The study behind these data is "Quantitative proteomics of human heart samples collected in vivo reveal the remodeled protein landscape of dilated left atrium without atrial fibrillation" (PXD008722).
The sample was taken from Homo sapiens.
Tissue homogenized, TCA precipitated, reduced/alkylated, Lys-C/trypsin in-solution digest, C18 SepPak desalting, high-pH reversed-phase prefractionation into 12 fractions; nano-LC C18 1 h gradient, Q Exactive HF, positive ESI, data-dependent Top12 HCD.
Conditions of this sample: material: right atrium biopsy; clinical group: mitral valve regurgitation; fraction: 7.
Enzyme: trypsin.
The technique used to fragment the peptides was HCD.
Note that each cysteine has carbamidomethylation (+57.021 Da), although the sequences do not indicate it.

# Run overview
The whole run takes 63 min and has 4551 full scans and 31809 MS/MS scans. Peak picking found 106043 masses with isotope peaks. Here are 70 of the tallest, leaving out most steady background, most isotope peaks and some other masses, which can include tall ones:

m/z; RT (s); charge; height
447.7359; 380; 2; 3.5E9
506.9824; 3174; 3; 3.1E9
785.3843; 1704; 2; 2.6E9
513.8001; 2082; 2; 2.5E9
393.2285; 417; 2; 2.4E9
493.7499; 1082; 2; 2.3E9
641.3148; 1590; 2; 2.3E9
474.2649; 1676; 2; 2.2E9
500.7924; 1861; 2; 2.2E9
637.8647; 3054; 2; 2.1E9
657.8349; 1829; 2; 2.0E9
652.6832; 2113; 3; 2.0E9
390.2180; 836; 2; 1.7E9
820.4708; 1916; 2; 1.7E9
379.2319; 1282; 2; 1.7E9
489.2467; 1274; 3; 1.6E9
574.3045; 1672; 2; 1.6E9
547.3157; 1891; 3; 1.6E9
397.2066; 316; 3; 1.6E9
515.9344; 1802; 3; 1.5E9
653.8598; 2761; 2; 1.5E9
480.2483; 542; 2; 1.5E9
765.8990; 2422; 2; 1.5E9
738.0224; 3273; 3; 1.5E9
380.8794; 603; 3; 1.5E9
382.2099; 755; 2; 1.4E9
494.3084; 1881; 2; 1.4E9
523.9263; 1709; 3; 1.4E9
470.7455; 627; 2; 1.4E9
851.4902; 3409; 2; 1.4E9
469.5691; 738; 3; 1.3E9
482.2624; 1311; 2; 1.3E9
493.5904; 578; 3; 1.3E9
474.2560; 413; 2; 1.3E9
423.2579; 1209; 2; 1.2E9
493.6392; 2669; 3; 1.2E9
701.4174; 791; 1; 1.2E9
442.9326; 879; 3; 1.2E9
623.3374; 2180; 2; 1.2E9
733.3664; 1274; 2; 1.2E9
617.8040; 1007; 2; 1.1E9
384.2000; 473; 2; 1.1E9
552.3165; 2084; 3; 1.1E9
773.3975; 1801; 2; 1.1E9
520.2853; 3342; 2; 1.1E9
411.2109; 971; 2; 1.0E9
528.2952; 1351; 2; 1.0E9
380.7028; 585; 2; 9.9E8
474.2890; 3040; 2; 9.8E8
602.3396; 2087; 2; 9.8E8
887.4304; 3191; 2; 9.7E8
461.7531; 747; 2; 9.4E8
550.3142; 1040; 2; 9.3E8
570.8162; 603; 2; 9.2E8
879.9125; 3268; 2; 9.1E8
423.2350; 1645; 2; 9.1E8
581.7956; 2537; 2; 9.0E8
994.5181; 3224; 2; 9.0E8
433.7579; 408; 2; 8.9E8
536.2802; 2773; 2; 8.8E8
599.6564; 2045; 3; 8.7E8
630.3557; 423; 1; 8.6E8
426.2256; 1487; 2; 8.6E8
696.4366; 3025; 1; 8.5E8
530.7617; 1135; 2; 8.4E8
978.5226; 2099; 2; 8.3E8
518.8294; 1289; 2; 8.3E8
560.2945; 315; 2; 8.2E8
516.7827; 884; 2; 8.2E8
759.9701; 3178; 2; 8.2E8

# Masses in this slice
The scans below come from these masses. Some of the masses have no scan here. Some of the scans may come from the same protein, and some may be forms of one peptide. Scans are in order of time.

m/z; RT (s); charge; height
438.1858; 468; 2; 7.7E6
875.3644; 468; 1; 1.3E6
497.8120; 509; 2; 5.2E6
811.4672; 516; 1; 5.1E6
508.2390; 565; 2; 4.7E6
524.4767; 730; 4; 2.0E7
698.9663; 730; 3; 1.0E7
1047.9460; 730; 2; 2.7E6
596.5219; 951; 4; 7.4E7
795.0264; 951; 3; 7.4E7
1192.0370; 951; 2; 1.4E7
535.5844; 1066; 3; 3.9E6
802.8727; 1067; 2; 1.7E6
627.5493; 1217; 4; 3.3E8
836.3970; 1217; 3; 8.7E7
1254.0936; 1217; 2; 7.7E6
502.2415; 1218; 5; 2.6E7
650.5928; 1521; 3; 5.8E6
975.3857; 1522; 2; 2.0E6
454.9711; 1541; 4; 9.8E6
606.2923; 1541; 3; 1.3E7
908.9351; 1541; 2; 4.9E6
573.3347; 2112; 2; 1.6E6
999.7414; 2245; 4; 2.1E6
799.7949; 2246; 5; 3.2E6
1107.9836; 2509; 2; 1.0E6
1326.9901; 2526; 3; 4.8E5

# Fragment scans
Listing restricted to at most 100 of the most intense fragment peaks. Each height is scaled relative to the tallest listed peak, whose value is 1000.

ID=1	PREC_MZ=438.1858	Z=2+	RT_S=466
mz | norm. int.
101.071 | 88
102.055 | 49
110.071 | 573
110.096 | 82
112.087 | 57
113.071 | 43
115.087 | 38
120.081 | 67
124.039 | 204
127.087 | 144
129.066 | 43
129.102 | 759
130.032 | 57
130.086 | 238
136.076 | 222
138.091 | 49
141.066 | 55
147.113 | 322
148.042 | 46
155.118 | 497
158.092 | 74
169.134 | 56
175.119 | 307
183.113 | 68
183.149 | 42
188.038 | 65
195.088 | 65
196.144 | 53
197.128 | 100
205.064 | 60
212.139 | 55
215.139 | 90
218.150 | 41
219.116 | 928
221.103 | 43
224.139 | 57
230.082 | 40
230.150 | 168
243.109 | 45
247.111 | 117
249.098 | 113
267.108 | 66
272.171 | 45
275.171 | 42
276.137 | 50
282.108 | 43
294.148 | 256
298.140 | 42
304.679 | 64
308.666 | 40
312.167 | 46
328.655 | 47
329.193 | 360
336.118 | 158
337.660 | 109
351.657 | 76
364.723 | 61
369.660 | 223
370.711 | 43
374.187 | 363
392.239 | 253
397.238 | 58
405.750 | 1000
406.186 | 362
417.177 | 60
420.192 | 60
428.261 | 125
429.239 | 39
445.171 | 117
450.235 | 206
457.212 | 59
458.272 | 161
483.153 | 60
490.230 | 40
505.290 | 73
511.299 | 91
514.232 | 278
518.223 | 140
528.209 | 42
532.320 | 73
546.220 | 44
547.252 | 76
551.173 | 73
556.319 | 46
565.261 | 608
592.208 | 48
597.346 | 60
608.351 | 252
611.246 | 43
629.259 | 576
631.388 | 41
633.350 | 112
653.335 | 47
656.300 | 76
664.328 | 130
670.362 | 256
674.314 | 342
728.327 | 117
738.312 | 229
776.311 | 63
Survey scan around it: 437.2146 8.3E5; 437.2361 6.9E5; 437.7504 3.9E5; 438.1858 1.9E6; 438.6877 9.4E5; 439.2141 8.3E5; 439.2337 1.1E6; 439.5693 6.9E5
Candidate sequences:
* M(+15.99)VDGYM(+15.99)K (firm, 99%)
From: Histone-lysine N-methyltransferase SMYD1 (SMYD1, Q8NB12)
Fragment assignments: y1 at 147.113, y2 at 294.148, y3 at 457.212, y4 at 514.232, y5 at 629.259, y6 at 728.327, b2 at 247.111, y1-H2O at 129.102, y1-NH3 at 130.086, y2-CH4SO at 230.150, y2-H2O at 276.137, y4-CH4SO at 450.235, y5-CH4SO at 565.261, y5-H2O at 611.246, y6-CH4SO at 664.328, b2-CH4SO at 183.113, b3-CH4SO at 298.140, b5-CH4SO at 518.223, a2 at 219.116, precursor-CH4SO^2 at 406.186, int DGY at 336.118, int DGYM(+15.99) at 483.153, imm. Y at 136.076

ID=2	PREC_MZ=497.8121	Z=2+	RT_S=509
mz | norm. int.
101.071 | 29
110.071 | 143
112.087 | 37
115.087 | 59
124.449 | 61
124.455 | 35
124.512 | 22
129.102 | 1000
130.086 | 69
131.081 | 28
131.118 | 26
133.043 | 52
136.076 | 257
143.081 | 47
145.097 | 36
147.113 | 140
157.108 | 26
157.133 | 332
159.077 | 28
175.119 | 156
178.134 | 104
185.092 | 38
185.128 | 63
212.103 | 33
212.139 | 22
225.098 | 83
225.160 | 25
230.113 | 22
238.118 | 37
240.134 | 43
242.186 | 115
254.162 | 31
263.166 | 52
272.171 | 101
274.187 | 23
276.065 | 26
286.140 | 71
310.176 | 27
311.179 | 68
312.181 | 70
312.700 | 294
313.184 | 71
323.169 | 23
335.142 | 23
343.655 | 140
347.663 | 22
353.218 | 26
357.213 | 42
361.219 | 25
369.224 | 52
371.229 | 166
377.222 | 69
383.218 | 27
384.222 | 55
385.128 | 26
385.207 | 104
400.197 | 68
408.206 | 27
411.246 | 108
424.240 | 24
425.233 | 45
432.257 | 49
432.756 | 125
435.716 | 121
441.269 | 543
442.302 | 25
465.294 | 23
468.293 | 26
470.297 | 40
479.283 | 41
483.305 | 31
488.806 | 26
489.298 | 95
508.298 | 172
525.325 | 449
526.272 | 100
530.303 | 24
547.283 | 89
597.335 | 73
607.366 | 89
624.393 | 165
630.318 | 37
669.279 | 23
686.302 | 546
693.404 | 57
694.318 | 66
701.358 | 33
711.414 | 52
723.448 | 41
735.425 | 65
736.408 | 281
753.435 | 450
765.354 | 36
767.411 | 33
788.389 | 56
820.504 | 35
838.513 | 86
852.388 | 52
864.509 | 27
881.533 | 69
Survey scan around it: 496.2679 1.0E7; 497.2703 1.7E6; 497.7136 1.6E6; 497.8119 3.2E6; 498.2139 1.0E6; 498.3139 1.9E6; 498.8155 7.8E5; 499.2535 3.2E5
Candidate sequences:
* IKEVPRPR (firm, 99%)
From: NADPH:adrenodoxin oxidoreductase, mitochondrial (FDXR, P22570)
Fragment assignments: y1 at 175.119, y2 at 272.171, y4 at 525.325, y4^2 at 263.166, y5 at 624.393, y5^2 at 312.700, y6 at 753.435, y6^2 at 377.222, y7 at 881.533, y7^2 at 441.269, b2 at 242.186, b3 at 371.229, b4 at 470.297, b6 at 723.448, b7 at 820.504, y1-H2O at 157.108, y2-H2O at 254.162, y3-NH3 at 411.246, y4-NH3 at 508.298, y5-NH3 at 607.366, y6-H2O at 735.425, y6-NH3 at 736.408, y7-NH3 at 864.509, y7-NH3^2 at 432.756, b2-NH3 at 225.160, b3-H2O at 353.218, a4 at 442.302, precursor-H2O^2 at 488.806, precursor-NH3^2 at 489.298, int KEV at 357.213, imm. R-NH3 at 112.087

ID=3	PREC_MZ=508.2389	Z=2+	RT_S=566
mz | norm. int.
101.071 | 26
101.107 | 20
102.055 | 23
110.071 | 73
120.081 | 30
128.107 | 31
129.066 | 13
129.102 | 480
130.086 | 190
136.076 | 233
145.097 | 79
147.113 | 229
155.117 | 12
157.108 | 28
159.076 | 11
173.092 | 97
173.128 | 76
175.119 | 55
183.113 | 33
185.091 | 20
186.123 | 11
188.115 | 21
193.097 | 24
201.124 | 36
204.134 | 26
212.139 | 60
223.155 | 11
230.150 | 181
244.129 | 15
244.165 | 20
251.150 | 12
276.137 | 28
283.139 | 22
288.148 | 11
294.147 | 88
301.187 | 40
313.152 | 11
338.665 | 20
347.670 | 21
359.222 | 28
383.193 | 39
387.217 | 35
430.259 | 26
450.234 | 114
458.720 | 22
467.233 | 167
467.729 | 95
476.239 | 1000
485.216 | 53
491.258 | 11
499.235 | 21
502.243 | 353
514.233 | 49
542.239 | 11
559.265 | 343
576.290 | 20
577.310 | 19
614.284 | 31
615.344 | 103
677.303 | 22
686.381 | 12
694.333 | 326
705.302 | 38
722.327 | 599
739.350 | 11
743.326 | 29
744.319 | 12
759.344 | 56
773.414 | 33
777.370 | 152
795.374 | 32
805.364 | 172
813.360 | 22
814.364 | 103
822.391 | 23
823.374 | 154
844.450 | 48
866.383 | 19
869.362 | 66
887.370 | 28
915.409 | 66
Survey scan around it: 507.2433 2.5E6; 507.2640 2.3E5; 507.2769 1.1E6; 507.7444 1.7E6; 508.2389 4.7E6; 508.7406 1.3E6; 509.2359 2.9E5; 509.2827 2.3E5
Compared with scan 1, the neutral mass is about 140.11 Da heavier. Recurring here: that scan's y1, y2 and y4. Shifted by that mass: scan 1's b2 to 387.217 (b3 here).
Candidate sequences:
* RMVDGYM(+15.99)K (firm, 99%)
From: Histone-lysine N-methyltransferase SMYD1 (SMYD1, Q8NB12)
Fragment assignments: y1 at 147.113, y2 at 294.147, y4 at 514.233, b2 at 288.148, b3 at 387.217, b4 at 502.243, b5 at 559.265, b6 at 722.327, b7 at 869.362, y1-H2O at 129.102, y1-NH3 at 130.086, y2-CH4SO at 230.150, y2-H2O at 276.137, y4-CH4SO at 450.234, y7-CH4SO at 795.374, b4-NH3 at 485.216, b5-NH3 at 542.239, b6-NH3 at 705.302, b7-CH4SO at 805.364, a3 at 359.222, a6 at 694.333, precursor-CH4SO^2 at 476.239, precursor-H2O^2 at 499.235, imm. K at 101.107, imm. Y at 136.076

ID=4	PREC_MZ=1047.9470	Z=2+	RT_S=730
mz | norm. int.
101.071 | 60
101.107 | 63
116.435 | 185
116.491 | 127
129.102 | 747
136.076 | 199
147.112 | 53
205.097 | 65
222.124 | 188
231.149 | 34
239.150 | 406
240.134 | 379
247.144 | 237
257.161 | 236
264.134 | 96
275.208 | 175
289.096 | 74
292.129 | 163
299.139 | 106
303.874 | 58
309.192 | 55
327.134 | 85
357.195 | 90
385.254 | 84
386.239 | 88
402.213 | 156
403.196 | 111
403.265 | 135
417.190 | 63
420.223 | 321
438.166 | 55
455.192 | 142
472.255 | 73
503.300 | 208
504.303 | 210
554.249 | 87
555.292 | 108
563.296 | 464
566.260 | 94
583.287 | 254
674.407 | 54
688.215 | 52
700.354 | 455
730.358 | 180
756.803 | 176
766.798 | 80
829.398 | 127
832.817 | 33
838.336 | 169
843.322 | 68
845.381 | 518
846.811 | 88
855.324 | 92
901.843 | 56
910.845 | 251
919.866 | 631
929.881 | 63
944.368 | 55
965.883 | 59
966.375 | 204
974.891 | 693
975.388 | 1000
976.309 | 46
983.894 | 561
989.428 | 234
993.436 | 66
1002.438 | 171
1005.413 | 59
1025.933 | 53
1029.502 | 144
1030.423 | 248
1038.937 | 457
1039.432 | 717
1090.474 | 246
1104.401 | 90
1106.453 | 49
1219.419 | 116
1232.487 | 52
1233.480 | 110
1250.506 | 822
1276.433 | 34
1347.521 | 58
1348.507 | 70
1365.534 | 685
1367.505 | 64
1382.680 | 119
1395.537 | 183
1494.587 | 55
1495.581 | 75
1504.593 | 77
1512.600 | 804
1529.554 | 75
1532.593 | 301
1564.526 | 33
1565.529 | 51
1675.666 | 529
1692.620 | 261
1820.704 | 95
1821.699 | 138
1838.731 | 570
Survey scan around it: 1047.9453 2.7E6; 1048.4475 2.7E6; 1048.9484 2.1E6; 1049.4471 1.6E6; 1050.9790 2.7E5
Candidate sequences:
* KQYYFDCTCEHCQKK (firm, 99%)
From: Histone-lysine N-methyltransferase SMYD1 (SMYD1, Q8NB12)
Fragment assignments: y1 at 147.112, y2 at 275.208, y3 at 403.265, y4 at 563.296, y5 at 700.354, y6 at 829.398, y7 at 989.428, y8 at 1090.474, y9 at 1250.506, y10 at 1365.534, y11 at 1512.600, y11^2 at 756.803, y12 at 1675.666, y12^2 at 838.336, y13 at 1838.731, y13^2 at 919.866, y14^2 at 983.894, b2 at 257.161, b3 at 420.223, b4 at 583.287, b5 at 730.358, b6 at 845.381, b7 at 1005.413, b8 at 1106.453, b10 at 1395.537, b11 at 1532.593, b11^2 at 766.798, b12 at 1692.620, b12^2 at 846.811, b13^2 at 910.845, b14^2 at 974.891, y1-H2O at 129.102, y3-H2O at 385.254, y3-NH3 at 386.239, y9-H2O at 1232.487, y9-NH3 at 1233.480, y10-H2O at 1347.521, y10-NH3 at 1348.507, y11-H2O at 1494.587, y11-NH3 at 1495.581, y13-NH3 at 1821.699, y14-NH3^2 at 975.388, b2-H2O at 239.150, b2-NH3 at 240.134, b3-H2O at 402.213, b3-NH3 at 403.196, b4-NH3 at 566.260, b13-H2O^2 at 901.843, b14-H2O^2 at 965.883, b14-NH3^2 at 966.375, a1 at 101.107, a4 at 555.292, a11 at 1504.593, precursor-H2O^2 at 1038.937, precursor-NH3^2 at 1039.432, int QY-CO at 264.134, int CQ at 289.096, int QY at 292.129, int YY-CO at 299.139, int YY at 327.134, int CQK at 417.190, int QYY at 455.192, int HCQK at 554.249, imm. Q at 101.071, imm. Y at 136.076

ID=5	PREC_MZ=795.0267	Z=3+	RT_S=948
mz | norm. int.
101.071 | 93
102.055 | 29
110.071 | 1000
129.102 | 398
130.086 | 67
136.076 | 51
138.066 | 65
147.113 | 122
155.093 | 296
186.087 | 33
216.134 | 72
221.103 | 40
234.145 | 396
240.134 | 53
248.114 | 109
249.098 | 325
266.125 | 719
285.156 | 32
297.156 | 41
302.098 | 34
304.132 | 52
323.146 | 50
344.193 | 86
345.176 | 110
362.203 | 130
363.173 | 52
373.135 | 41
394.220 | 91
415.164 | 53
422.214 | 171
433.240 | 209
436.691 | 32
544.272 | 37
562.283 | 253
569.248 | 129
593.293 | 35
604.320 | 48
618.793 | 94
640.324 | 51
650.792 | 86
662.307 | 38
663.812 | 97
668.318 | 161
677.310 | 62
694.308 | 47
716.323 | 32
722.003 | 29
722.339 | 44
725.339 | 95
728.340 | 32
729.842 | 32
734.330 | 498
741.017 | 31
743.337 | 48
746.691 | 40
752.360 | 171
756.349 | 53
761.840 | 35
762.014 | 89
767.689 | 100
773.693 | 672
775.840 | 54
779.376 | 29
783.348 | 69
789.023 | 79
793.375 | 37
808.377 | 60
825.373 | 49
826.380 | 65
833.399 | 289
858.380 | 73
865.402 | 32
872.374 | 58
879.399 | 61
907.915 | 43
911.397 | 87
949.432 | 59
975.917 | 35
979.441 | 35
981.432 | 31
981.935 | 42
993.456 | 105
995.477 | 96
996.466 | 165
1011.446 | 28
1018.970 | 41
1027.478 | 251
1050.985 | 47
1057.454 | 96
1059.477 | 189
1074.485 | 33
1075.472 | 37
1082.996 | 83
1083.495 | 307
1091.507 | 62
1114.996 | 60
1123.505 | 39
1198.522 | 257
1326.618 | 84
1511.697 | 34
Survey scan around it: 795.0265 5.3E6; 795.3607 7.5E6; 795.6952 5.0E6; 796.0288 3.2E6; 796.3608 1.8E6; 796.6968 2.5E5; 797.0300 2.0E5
Candidate sequences:
* HQGVM(+15.99)VGM(+15.99)GQKDSYVGDEAQSK (firm, 99%)
From: Actin, aortic smooth muscle (ACTA2, P62736) (or a close relative)
Fragment assignments: y1 at 147.113, y2 at 234.145, y3 at 362.203, y4 at 433.240, y5 at 562.283, y6 at 677.310, y7 at 734.330, y8 at 833.399, y9 at 996.466, y10 at 1083.495, y11 at 1198.522, y12 at 1326.618, y12^2 at 663.812, y14 at 1511.697, y14^2 at 756.349, y16^2 at 858.380, y17^2 at 907.915, y18^2 at 981.432, y20^2 at 1059.477, y21^2 at 1123.505, b2 at 266.125, b3 at 323.146, b4 at 422.214, b5 at 569.248, b6 at 668.318, b7 at 725.339, b7^2 at 363.173, b8 at 872.374, b8^2 at 436.691, b10 at 1057.454, b12^2 at 650.792, b13^2 at 694.308, b14^2 at 775.840, b15^2 at 825.373, b17^2 at 911.397, b18^2 at 975.917, b19^2 at 1011.446, b20^2 at 1075.472, y1-H2O at 129.102, y1-NH3 at 130.086, y2-H2O at 216.134, y3-H2O at 344.193, y3-NH3 at 345.176, y5-H2O at 544.272, y7-H2O at 716.323, y9-NH3 at 979.441, y16-CH4SO^2 at 826.380, y18-CH4SO^2 at 949.432, y20-CH4SO^2 at 1027.478, y21-CH4SO^2 at 1091.507, y21-NH3^2 at 1114.996, b2-H2O at 248.114, b2-NH3 at 249.098, b6-CH4SO at 604.320, b8-CH4SO at 808.377, b9-CH4SO at 865.402, b10-CH4SO at 993.456, a4 at 394.220, a6 at 640.324, precursor-CH4SO^3 at 773.693, precursor-H2O^3 at 789.023, int QG at 186.087, int QGV at 285.156, int GDE at 302.098, int GVM(+15.99) at 304.132, int GDEA at 373.135, imm. Q at 101.071, imm. E at 102.055, imm. H at 110.071, imm. Y at 136.076, y18^2 isotope at 981.935

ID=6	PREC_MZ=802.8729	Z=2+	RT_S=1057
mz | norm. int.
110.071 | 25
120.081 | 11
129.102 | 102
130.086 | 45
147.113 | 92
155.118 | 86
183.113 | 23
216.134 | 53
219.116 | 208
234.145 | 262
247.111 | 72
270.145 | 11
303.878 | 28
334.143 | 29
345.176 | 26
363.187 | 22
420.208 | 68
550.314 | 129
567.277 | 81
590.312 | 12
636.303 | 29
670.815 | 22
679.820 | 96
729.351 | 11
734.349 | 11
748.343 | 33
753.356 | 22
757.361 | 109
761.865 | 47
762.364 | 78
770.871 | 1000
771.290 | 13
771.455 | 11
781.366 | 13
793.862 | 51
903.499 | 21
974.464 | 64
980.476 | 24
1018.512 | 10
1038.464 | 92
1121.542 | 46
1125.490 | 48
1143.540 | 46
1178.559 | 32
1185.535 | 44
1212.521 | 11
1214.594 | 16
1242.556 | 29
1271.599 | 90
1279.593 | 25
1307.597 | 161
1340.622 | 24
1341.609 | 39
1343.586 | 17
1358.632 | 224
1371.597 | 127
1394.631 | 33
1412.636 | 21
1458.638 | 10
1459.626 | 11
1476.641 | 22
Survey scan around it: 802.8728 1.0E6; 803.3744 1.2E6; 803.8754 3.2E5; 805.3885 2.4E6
Candidate sequences:
* M(+15.99)VSGAYRQEFGESK (firm, 99%)
From: Methylmalonyl-CoA mutase, mitochondrial (MMUT, P22033)
Fragment assignments: y1 at 147.113, y2 at 234.145, y3 at 363.187, y4 at 420.208, y5 at 567.277, y8 at 980.476, y9 at 1143.540, y11 at 1271.599, y11^2 at 636.303, y12 at 1358.632, y12^2 at 679.820, y13^2 at 729.351, b2 at 247.111, b3 at 334.143, b7 at 781.366, b9 at 1038.464, b10 at 1185.535, b11 at 1242.556, b12 at 1371.597, b13 at 1458.638, y1-H2O at 129.102, y1-NH3 at 130.086, y2-H2O at 216.134, y3-H2O at 345.176, y12-H2O at 1340.622, y12-NH3 at 1341.609, y12-H2O^2 at 670.815, b2-CH4SO at 183.113, b3-CH4SO at 270.145, b9-CH4SO at 974.464, b10-CH4SO at 1121.542, b11-CH4SO at 1178.559, b12-CH4SO at 1307.597, b13-CH4SO at 1394.631, a2 at 219.116, precursor-CH4SO^2 at 770.871, precursor-H2O^2 at 793.862, imm. F at 120.081

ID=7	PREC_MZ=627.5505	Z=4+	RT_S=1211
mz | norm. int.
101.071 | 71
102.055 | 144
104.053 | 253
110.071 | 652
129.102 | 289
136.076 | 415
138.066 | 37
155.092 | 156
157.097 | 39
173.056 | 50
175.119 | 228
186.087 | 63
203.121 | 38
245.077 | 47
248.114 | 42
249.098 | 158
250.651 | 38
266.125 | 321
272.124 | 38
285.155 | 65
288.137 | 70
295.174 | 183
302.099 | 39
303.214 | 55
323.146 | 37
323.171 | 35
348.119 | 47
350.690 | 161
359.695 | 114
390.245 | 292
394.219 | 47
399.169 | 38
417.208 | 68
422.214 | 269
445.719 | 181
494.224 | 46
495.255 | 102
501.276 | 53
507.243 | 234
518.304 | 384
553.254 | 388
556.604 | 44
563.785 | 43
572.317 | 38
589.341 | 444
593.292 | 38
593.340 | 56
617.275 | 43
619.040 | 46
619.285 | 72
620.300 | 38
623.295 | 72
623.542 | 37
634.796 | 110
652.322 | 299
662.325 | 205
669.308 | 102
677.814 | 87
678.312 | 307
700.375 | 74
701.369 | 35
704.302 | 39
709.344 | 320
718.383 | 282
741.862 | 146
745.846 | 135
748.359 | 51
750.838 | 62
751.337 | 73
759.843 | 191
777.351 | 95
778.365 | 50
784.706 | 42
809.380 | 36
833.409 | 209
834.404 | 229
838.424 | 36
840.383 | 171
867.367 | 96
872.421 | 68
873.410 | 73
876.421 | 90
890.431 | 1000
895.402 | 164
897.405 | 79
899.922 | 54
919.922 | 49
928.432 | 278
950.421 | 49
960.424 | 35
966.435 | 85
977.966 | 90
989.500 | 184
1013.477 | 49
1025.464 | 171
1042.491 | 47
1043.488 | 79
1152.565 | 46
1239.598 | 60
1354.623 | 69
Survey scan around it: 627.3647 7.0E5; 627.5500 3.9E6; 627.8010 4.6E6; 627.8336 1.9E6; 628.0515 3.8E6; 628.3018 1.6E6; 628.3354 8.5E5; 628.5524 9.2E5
Compared with scan 5, this peptide measures about 124.11 Da heavier. Recurring here: that scan's b2, b3 and b4. Shifted by that mass, divided by the ion's charge: scan 5's y18^2 to 1043.488 (y19^2 here).
Candidate sequences:
* HQGVMVGMGQKDSYVGDEAQSKR (firm, 99%)
From: Actin, aortic smooth muscle (ACTA2, P62736) (or a close relative)
Fragment assignments: y1 at 175.119, y2 at 303.214, y3 at 390.245, y4 at 518.304, y5 at 589.341, y5^2 at 295.174, y6 at 718.383, y6^2 at 359.695, y7 at 833.409, y7^2 at 417.208, y8 at 890.431, y8^2 at 445.719, y9 at 989.500, y9^2 at 495.255, y10 at 1152.565, y11 at 1239.598, y11^2 at 620.300, y12 at 1354.623, y12^2 at 677.814, y13^2 at 741.862, y15^2 at 834.404, y15^3 at 556.604, y16^2 at 899.922, y17^2 at 928.432, y17^3 at 619.285, y18^2 at 977.966, y19^2 at 1043.488, b2 at 266.125, b3 at 323.146, b4 at 422.214, b5 at 553.254, b6 at 652.322, b7 at 709.344, b8 at 840.383, b9 at 897.405, b10 at 1025.464, b12^2 at 634.796, b13^2 at 678.312, b14^2 at 759.843, b15^2 at 809.380, b17^2 at 895.402, b22^3 at 778.365, y4-NH3 at 501.276, y4-H2O^2 at 250.651, y5-NH3 at 572.317, y6-H2O at 700.375, y6-H2O^2 at 350.690, y8-H2O at 872.421, y8-NH3 at 873.410, y17-NH3^2 at 919.922, b2-H2O at 248.114, b2-NH3 at 249.098, b13-H2O^2 at 669.308, b14-H2O^2 at 750.838, b14-NH3^2 at 751.337, a4 at 394.219, precursor-NH3^4 at 623.295, int GV-CO at 129.102, int GV at 157.097, int GD at 173.056, int QG at 186.087, int DE at 245.077, int VGD at 272.124, int QGV at 285.155, int GVM at 288.137, int GDE at 302.099, int KDSY at 494.224, imm. Q at 101.071, imm. E at 102.055, imm. M at 104.053, imm. H at 110.071, imm. Y at 136.076, precursor-NH3^4 isotope at 623.542

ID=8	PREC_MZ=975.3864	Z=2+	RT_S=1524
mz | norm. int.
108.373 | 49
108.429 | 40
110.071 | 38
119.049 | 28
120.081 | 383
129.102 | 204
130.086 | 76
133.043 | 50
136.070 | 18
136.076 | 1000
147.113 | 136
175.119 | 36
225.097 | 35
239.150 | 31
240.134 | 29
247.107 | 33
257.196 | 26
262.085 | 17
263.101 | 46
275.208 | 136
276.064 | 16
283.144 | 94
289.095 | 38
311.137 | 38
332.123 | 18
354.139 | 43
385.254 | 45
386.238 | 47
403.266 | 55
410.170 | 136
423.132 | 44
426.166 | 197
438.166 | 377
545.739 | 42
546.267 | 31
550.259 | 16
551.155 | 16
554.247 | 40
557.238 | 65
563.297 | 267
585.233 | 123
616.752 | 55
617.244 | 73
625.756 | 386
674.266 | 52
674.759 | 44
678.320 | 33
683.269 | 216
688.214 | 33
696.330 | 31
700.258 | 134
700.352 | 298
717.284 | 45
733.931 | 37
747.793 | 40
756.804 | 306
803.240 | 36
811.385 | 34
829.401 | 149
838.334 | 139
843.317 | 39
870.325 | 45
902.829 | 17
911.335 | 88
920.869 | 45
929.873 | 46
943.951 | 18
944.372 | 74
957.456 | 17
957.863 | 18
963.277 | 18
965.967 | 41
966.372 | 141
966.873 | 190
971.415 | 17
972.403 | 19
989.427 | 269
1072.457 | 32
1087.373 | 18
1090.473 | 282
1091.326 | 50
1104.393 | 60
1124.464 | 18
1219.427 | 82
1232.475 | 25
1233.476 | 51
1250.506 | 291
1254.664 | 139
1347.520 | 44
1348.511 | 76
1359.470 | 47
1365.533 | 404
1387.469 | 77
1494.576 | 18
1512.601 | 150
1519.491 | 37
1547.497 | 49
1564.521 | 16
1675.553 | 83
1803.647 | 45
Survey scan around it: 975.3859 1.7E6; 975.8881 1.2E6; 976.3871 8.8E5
Compared with scan 4, the neutral mass is about 145.12 Da lighter. Shared peaks include that scan's y6, y7, y8, y9, y10, y11, y11^2 and y12^2. Moved by the same mass: that scan's b4 to 438.166 (b3 here), b5 to 585.233 (b4 here), b6 to 700.258 (b5 here), b11 to 1387.469 (b10 here), b12 to 1547.497 (b11 here).
Candidate sequences:
* (-17.03)-QYYFDCTCEHCQKK (firm, 99%)
From: Histone-lysine N-methyltransferase SMYD1 (SMYD1, Q8NB12)
Fragment assignments: y1 at 147.113, y2 at 275.208, y3 at 403.266, y4 at 563.297, y5 at 700.352, y6 at 829.401, y7 at 989.427, y8 at 1090.473, y8^2 at 545.739, y9 at 1250.506, y9^2 at 625.756, y10 at 1365.533, y10^2 at 683.269, y11 at 1512.601, y11^2 at 756.804, y12^2 at 838.334, b3 at 438.166, b4 at 585.233, b5 at 700.258, b10 at 1387.469, b11 at 1547.497, b12 at 1675.553, b13 at 1803.647, y1-H2O at 129.102, y1-NH3 at 130.086, y2-H2O at 257.196, y3-H2O at 385.254, y3-NH3 at 386.238, y4-NH3 at 546.267, y6-H2O at 811.385, y7-H2O at 971.415, y7-NH3 at 972.403, y8-H2O at 1072.457, y9-NH3 at 1233.476, y9-H2O^2 at 616.752, y9-NH3^2 at 617.244, y10-H2O at 1347.520, y10-NH3 at 1348.511, y10-H2O^2 at 674.266, y10-NH3^2 at 674.759, y11-H2O at 1494.576, y11-H2O^2 at 747.793, a2 at 247.107, a3 at 410.170, a4 at 557.238, a10 at 1359.470, precursor-H2O^2 at 966.372, precursor-NH3^2 at 966.873, int CT at 262.085, int FD at 263.101, int DC at 276.064, int YF-CO at 283.144, int CQ at 289.095, int YF at 311.137, int FDC at 423.132, int YFD at 426.166, int CTCE at 551.155, int HCQK at 554.247, imm. H at 110.071, imm. F at 120.081, imm. C(cam) at 133.043, imm. Y at 136.076

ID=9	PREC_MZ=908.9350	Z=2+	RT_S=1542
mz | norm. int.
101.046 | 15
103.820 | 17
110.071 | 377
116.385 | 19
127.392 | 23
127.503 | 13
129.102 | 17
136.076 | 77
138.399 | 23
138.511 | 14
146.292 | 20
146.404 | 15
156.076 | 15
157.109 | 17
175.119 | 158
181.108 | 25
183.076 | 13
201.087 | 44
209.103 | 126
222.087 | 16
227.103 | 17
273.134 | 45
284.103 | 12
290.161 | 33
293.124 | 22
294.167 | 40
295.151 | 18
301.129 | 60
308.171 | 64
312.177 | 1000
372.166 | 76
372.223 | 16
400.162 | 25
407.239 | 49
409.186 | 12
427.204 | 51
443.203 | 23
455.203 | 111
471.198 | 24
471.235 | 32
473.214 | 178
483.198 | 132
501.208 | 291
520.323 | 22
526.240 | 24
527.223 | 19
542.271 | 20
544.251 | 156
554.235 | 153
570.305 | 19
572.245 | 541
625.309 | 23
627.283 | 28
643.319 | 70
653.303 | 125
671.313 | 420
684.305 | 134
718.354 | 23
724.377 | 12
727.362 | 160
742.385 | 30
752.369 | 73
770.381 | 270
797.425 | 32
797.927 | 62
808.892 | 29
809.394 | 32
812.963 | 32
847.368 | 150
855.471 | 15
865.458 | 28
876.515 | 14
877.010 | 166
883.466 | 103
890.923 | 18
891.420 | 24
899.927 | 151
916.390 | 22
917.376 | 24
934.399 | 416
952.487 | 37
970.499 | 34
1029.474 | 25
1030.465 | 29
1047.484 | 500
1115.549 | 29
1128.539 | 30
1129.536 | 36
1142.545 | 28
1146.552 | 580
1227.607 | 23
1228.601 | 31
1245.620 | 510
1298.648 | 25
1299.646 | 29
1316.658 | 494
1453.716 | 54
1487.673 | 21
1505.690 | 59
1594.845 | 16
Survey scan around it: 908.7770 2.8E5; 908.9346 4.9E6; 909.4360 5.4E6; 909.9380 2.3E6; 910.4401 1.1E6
Candidate sequences:
* EAYHAVVLSYGAEDHR (firm, 99%)
From: NADPH:adrenodoxin oxidoreductase, mitochondrial (FDXR, P22570)
Fragment assignments: y1 at 175.119, y2 at 312.177, y3 at 427.204, y5 at 627.283, y6 at 684.305, y7 at 847.368, y8 at 934.399, y9 at 1047.484, y10 at 1146.552, y11 at 1245.620, y12 at 1316.658, y13 at 1453.716, y13^2 at 727.362, y14^2 at 808.892, b2 at 201.087, b4 at 501.208, b5 at 572.245, b6 at 671.313, b7 at 770.381, b8 at 883.466, b9 at 970.499, b14 at 1505.690, y1-H2O at 157.109, y2-H2O at 294.167, y2-NH3 at 295.151, y8-H2O at 916.390, y8-NH3 at 917.376, y9-H2O at 1029.474, y9-NH3 at 1030.465, y10-H2O at 1128.539, y10-NH3 at 1129.536, y11-H2O at 1227.607, y11-NH3 at 1228.601, y12-H2O at 1298.648, y13-H2O^2 at 718.354, b2-H2O at 183.076, b4-H2O at 483.198, b5-H2O at 554.235, b6-H2O at 653.303, b7-H2O at 752.369, b8-H2O at 865.458, b9-H2O at 952.487, b10-H2O at 1115.549, b14-H2O at 1487.673, a4 at 473.214, a5 at 544.251, a6 at 643.319, a7 at 742.385, a8 at 855.471, precursor-H2O^2 at 899.927, int HA-CO at 181.108, int HA at 209.103, int YH-CO at 273.134, int YH at 301.129, int HAV at 308.171, int AYH at 372.166, int HAVV at 407.239, int AYHA at 443.203, int YHAV at 471.235, imm. H at 110.071, imm. Y at 136.076, y14^2 isotope at 809.394, y12-H2O isotope at 1299.646

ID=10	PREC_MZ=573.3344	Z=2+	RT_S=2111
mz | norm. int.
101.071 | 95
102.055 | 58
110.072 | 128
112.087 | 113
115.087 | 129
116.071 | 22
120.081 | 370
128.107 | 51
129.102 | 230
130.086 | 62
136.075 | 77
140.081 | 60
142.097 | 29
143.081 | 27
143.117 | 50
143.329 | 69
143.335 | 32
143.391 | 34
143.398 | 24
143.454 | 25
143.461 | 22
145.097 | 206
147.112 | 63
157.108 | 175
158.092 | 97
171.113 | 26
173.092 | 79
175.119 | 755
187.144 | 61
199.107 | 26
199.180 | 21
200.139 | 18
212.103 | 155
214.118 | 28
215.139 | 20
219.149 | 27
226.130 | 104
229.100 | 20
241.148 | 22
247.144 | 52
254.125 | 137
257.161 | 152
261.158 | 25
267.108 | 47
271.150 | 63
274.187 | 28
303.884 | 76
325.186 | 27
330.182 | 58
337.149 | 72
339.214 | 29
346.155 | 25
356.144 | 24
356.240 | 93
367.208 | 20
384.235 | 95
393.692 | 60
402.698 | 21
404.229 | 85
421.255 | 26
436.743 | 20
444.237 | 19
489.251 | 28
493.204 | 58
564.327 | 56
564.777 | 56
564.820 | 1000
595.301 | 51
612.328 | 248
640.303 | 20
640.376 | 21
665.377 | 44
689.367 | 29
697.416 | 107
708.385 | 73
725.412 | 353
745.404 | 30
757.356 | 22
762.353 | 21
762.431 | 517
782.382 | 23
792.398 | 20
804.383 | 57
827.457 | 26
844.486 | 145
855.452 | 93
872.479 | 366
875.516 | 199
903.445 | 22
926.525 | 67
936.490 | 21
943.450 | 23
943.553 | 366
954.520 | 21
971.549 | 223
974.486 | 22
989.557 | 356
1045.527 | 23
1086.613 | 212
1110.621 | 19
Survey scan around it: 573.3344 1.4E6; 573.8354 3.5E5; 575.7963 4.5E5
Candidate sequences:
* RNIPMLFVR (firm, 99%)
From: U6 snRNA-associated Sm-like protein LSm3 (LSM3, P62310)
Fragment assignments: y1 at 175.119, y2 at 274.187, y3 at 421.255, y5 at 665.377, y6 at 762.431, y7 at 875.516, y8 at 989.557, b2 at 271.150, b3 at 384.235, b4^2 at 241.148, b5 at 612.328, b6 at 725.412, b7 at 872.479, b7^2 at 436.743, b8 at 971.549, y1-H2O at 157.108, y1-NH3 at 158.092, y2-NH3 at 257.161, y3-NH3 at 404.229, y6-NH3 at 745.404, b2-NH3 at 254.125, b3-NH3 at 367.208, b5-NH3 at 595.301, b6-NH3 at 708.385, b7-NH3 at 855.452, b8-NH3 at 954.520, a3 at 356.240, a6 at 697.416, a7 at 844.486, a8 at 943.553, precursor-H2O^2 at 564.327, precursor-NH3^2 at 564.820, int FV-CO at 219.149, int PM at 229.100, int FV at 247.144, int LF at 261.158, int NIP at 325.186, int PMLF at 489.251, imm. R-NH3 at 112.087, imm. F at 120.081

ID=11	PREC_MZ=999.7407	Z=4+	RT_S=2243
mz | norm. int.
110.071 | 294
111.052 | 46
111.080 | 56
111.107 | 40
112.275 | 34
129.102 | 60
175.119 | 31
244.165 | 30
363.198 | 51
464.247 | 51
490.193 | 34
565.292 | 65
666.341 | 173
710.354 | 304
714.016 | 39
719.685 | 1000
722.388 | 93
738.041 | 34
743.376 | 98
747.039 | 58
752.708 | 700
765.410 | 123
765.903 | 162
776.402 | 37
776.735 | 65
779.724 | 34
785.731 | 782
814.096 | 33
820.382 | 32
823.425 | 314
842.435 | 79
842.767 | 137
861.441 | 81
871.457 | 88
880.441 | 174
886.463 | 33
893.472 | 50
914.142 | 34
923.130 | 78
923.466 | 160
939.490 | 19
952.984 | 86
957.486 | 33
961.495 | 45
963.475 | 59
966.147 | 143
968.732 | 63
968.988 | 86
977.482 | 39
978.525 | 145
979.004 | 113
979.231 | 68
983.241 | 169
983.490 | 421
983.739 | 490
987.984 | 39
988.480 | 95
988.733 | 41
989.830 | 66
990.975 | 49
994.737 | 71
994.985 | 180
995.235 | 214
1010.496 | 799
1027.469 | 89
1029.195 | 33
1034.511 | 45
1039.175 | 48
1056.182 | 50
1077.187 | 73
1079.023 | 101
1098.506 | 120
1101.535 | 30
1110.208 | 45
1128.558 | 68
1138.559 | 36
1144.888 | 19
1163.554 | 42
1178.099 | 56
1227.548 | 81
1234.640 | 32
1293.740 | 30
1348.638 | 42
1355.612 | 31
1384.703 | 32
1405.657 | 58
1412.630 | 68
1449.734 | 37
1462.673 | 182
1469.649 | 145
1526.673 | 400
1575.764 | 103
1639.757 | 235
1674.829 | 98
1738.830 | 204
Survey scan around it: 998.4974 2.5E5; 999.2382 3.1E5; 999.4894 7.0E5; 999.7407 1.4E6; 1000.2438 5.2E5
Candidate sequences:
* TFRTERPVNSAALSPNYDHVVLGGGQEAM(+15.99)DVTTTSTR as its M+2 isotope (firm, 99%)
From: Eukaryotic translation initiation factor 3 subunit I (EIF3I, Q13347)
Fragment assignments: y1 at 175.119, y3 at 363.198, y4 at 464.247, y5 at 565.292, y6 at 666.341, y7 at 765.410, y8 at 880.441, y9 at 1027.469, y10 at 1098.506, y11 at 1227.548, y12 at 1355.612, y13 at 1412.630, y14 at 1469.649, y15 at 1526.673, y16 at 1639.757, y16^2 at 820.382, y17 at 1738.830, y19^2 at 987.984, y33^3 at 1163.554, b13^2 at 722.388, b14^2 at 765.903, b16^2 at 871.457, b17^2 at 952.984, b18^2 at 1010.496, b19^2 at 1079.023, b19^3 at 719.685, b20^2 at 1128.558, b20^3 at 752.708, b21^2 at 1178.099, b21^3 at 785.731, b22^2 at 1234.640, b22^3 at 823.425, b23^3 at 842.435, b24^3 at 861.441, b26^3 at 923.130, b27^3 at 966.147, b28^3 at 989.830, b30^3 at 1077.187, b31^3 at 1110.208, y9-CH4SO at 963.475, y10-CH4SO at 1034.511, y13-CH4SO at 1348.638, y14-CH4SO at 1405.657, y15-CH4SO at 1462.673, y16-CH4SO at 1575.764, y17-CH4SO at 1674.829, precursor-CH4SO^4 at 983.241, precursor-H2O^4 at 994.737, precursor-NH3^4 at 994.985, int PNYD at 490.193, imm. H at 110.071, b23^3 isotope at 842.767, b26^3 isotope at 923.466, precursor-CH4SO^4 isotope at 983.490, precursor-CH4SO^4 2nd isotope at 983.739, y19^2 isotope at 988.480, precursor-NH3^4 isotope at 995.235

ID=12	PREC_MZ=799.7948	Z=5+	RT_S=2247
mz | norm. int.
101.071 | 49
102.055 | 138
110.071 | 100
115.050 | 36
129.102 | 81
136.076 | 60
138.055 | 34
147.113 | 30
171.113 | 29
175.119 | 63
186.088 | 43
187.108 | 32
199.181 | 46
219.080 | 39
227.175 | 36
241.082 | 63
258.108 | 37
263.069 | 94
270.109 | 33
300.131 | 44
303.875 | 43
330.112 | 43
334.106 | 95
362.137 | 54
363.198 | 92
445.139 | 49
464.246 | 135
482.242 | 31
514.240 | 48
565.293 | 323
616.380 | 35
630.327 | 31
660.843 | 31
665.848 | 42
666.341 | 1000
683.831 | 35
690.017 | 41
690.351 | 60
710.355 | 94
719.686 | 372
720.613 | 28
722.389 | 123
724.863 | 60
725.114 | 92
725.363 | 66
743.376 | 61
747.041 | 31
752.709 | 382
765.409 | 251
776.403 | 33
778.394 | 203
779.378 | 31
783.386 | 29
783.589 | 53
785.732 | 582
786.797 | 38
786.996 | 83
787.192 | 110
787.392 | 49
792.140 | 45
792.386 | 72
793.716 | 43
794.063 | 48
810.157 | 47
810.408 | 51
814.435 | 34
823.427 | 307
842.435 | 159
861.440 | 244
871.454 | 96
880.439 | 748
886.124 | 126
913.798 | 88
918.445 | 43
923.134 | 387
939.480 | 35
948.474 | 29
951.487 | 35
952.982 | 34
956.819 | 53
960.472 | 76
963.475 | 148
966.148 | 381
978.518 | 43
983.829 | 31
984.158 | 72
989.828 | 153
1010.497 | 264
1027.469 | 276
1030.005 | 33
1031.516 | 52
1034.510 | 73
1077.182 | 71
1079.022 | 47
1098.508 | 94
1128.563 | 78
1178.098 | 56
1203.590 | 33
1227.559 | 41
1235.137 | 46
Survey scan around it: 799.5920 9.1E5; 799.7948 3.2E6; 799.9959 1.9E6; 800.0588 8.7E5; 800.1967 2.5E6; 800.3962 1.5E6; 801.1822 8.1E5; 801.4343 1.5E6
Candidate sequences:
* TFRTERPVNSAALSPNYDHVVLGGGQEAM(+15.99)DVTTTSTR as its M+1 isotope (firm, 99%)
From: Eukaryotic translation initiation factor 3 subunit I (EIF3I, Q13347)
Fragment assignments: y1 at 175.119, y3 at 363.198, y4 at 464.246, y5 at 565.293, y6 at 666.341, y7 at 765.409, y8 at 880.439, y9 at 1027.469, y9^2 at 514.240, y10 at 1098.508, y11 at 1227.559, y36^5 at 779.378, b11^2 at 630.327, b12^2 at 665.848, b13^2 at 722.389, b15^2 at 814.435, b16^2 at 871.454, b17^2 at 952.982, b18^2 at 1010.497, b19^2 at 1079.022, b19^3 at 719.686, b20^2 at 1128.563, b20^3 at 752.709, b21^2 at 1178.098, b21^3 at 785.732, b22^3 at 823.427, b23^3 at 842.435, b24^3 at 861.440, b26^3 at 923.134, b27^3 at 966.148, b28^3 at 989.828, b30^3 at 1077.182, y9-CH4SO at 963.475, y9-CH4SO^2 at 482.242, y10-CH4SO at 1034.510, precursor-CH4SO^5 at 786.797, int GG at 115.050, int LG at 171.113, int GQ at 186.088, int AM(+15.99) at 219.080, int QE at 258.108, int M(+15.99)D at 263.069, int GGGQ at 300.131, int AM(+15.99)D at 334.106, int M(+15.99)DV at 362.137, imm. Q at 101.071, imm. E at 102.055, imm. H at 110.071, imm. Y at 136.076, precursor-CH4SO^5 isotope at 786.996, precursor-CH4SO^5 2nd isotope at 787.192, precursor-CH4SO^5 3rd isotope at 787.392

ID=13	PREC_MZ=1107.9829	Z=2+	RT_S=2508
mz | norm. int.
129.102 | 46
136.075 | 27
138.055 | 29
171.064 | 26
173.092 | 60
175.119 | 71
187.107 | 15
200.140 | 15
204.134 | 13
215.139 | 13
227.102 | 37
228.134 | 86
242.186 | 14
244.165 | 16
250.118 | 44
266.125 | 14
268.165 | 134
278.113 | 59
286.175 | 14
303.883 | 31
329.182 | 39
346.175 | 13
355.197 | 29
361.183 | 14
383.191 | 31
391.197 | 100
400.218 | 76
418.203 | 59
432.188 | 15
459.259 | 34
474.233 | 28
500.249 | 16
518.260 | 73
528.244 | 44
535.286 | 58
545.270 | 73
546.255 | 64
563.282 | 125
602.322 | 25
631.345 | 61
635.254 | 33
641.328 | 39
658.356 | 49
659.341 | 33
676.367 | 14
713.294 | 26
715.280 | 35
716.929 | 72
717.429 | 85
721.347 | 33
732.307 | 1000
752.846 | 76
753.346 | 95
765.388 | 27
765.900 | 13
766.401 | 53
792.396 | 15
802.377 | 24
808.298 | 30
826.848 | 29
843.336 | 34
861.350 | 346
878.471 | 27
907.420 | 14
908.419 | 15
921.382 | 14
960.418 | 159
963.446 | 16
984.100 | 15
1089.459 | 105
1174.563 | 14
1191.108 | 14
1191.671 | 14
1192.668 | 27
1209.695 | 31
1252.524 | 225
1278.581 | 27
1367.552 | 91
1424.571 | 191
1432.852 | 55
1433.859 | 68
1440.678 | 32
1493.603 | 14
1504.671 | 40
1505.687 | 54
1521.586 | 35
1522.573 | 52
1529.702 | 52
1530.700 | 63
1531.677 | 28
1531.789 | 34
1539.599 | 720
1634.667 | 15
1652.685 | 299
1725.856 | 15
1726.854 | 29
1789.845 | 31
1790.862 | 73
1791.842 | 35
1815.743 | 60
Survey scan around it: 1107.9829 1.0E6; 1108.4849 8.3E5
Candidate sequences:
* ATLNYLN(+0.98)GDYEVEPGCGGER (firm, 99%)
From: Adenylate cyclase type 5 (ADCY5, O95622)
Fragment assignments: y1 at 175.119, y3 at 361.183, y4 at 418.203, y6 at 635.254, y7 at 732.307, y8 at 861.350, y9 at 960.418, y10 at 1089.459, y11 at 1252.524, y12 at 1367.552, y13 at 1424.571, y14 at 1539.599, y15 at 1652.685, y15^2 at 826.848, y16 at 1815.743, b2 at 173.092, b3 at 286.175, b4 at 400.218, b5 at 563.282, b6 at 676.367, b9 at 963.446, y7-NH3 at 715.280, y8-H2O at 843.336, y14-H2O at 1521.586, y14-NH3 at 1522.573, y15-H2O at 1634.667, b3-H2O at 268.165, b4-NH3 at 383.191, b5-H2O at 545.270, b5-NH3 at 546.255, b6-H2O at 658.356, b6-NH3 at 659.341, a5 at 535.286, int LN-CO at 200.140, int TL at 215.139, int EP at 227.102, int LN at 228.134, int NY-CO at 250.118, int NY at 278.113, int TLN at 329.182, int LNY at 391.197, imm. Y at 136.075

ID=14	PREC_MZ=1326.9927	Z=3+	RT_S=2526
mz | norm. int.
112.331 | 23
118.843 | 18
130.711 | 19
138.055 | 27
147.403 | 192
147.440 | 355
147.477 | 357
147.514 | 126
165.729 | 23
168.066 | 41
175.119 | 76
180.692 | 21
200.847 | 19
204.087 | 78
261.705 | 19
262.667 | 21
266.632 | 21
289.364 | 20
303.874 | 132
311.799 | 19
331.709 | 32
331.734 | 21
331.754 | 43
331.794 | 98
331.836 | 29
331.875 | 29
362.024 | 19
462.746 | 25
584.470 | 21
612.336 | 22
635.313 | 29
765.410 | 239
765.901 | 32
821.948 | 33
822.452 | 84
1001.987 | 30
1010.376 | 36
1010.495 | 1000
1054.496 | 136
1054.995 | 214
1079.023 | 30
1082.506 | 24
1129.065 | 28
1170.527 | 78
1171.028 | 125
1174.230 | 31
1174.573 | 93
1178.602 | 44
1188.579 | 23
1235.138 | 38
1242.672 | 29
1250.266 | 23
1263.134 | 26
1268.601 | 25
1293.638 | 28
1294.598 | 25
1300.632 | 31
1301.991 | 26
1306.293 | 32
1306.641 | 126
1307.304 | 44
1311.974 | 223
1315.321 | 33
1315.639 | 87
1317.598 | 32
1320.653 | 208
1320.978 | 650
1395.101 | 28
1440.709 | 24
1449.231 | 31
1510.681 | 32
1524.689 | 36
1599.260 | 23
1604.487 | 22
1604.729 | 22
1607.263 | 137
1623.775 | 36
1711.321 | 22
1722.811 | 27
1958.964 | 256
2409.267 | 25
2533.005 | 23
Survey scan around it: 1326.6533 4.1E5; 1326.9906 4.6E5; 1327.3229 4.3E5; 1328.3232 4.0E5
Candidate sequences:
* TFRTERPVNSAALSPNYDHVVLGGGQEAMDVTTTSTR as its M+1 isotope (good, 90%)
From: Eukaryotic translation initiation factor 3 subunit I (EIF3I, Q13347)
Fragment assignments: y1 at 175.119, y7 at 765.410, y10 at 1082.506, y15 at 1510.681, y16 at 1623.775, y17 at 1722.811, y19 at 1958.964, b5 at 635.313, b14^2 at 765.901, b18^2 at 1010.495, b19^2 at 1079.023, b23^2 at 1263.134, b30^2 at 1607.263, y25-H2O^2 at 1315.639, b18-NH3^2 at 1001.987, precursor-H2O^3 at 1320.653, precursor-NH3^3 at 1320.978

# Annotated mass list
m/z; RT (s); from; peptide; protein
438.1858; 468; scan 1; M(+15.99)VDGYM(+15.99)K; SMYD1
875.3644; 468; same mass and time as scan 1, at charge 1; M(+15.99)VDGYM(+15.99)K; SMYD1
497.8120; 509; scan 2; IKEVPRPR; FDXR
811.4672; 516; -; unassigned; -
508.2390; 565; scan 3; RMVDGYM(+15.99)K; SMYD1
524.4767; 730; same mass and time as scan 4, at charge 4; KQYYFDCTCEHCQKK; SMYD1
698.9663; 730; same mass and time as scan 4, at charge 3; KQYYFDCTCEHCQKK; SMYD1
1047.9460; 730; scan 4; KQYYFDCTCEHCQKK; SMYD1
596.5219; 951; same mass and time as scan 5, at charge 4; HQGVM(+15.99)VGM(+15.99)GQKDSYVGDEAQSK; ACTA2 (or a close relative)
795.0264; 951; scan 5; HQGVM(+15.99)VGM(+15.99)GQKDSYVGDEAQSK; ACTA2 (or a close relative)
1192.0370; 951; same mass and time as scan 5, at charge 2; HQGVM(+15.99)VGM(+15.99)GQKDSYVGDEAQSK; ACTA2 (or a close relative)
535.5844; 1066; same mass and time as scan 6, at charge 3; M(+15.99)VSGAYRQEFGESK; MMUT
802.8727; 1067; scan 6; M(+15.99)VSGAYRQEFGESK; MMUT
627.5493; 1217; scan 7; HQGVMVGMGQKDSYVGDEAQSKR; ACTA2 (or a close relative)
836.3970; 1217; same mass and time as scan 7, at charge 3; HQGVMVGMGQKDSYVGDEAQSKR; ACTA2 (or a close relative)
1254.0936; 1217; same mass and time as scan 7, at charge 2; HQGVMVGMGQKDSYVGDEAQSKR; ACTA2 (or a close relative)
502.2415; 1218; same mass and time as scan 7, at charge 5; HQGVMVGMGQKDSYVGDEAQSKR; ACTA2 (or a close relative)
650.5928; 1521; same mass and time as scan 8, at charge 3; (-17.03)-QYYFDCTCEHCQKK; SMYD1
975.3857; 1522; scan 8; (-17.03)-QYYFDCTCEHCQKK; SMYD1
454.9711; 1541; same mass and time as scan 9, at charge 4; EAYHAVVLSYGAEDHR; FDXR
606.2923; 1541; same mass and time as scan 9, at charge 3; EAYHAVVLSYGAEDHR; FDXR
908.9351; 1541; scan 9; EAYHAVVLSYGAEDHR; FDXR
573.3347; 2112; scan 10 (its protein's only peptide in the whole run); RNIPMLFVR; LSM3 (rests on one peptide)
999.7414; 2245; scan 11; TFRTERPVNSAALSPNYDHVVLGGGQEAM(+15.99)DVTTTSTR as its M+2 isotope; EIF3I
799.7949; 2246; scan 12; TFRTERPVNSAALSPNYDHVVLGGGQEAM(+15.99)DVTTTSTR as its M+1 isotope; EIF3I
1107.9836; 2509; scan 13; ATLNYLN(+0.98)GDYEVEPGCGGER; ADCY5
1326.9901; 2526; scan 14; TFRTERPVNSAALSPNYDHVVLGGGQEAMDVTTTSTR as its M+1 isotope; EIF3I

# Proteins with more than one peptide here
- Scans 1, 3, 4 and 8: 4 peptides of Histone-lysine N-methyltransferase SMYD1 (SMYD1, Q8NB12). These scans cover residues 268-282 and 376-383 of its 490 residues.
- Scans 2 and 9: 2 peptides of NADPH:adrenodoxin oxidoreductase, mitochondrial (FDXR, P22570). These scans cover residues 124-139 and 266-273 of its 491 residues.
- Scans 5 and 7: 2 peptides of Actin, aortic smooth muscle (ACTA2, P62736). These scans cover residues 42-64 of its 377 residues. Each could also come from a close relative.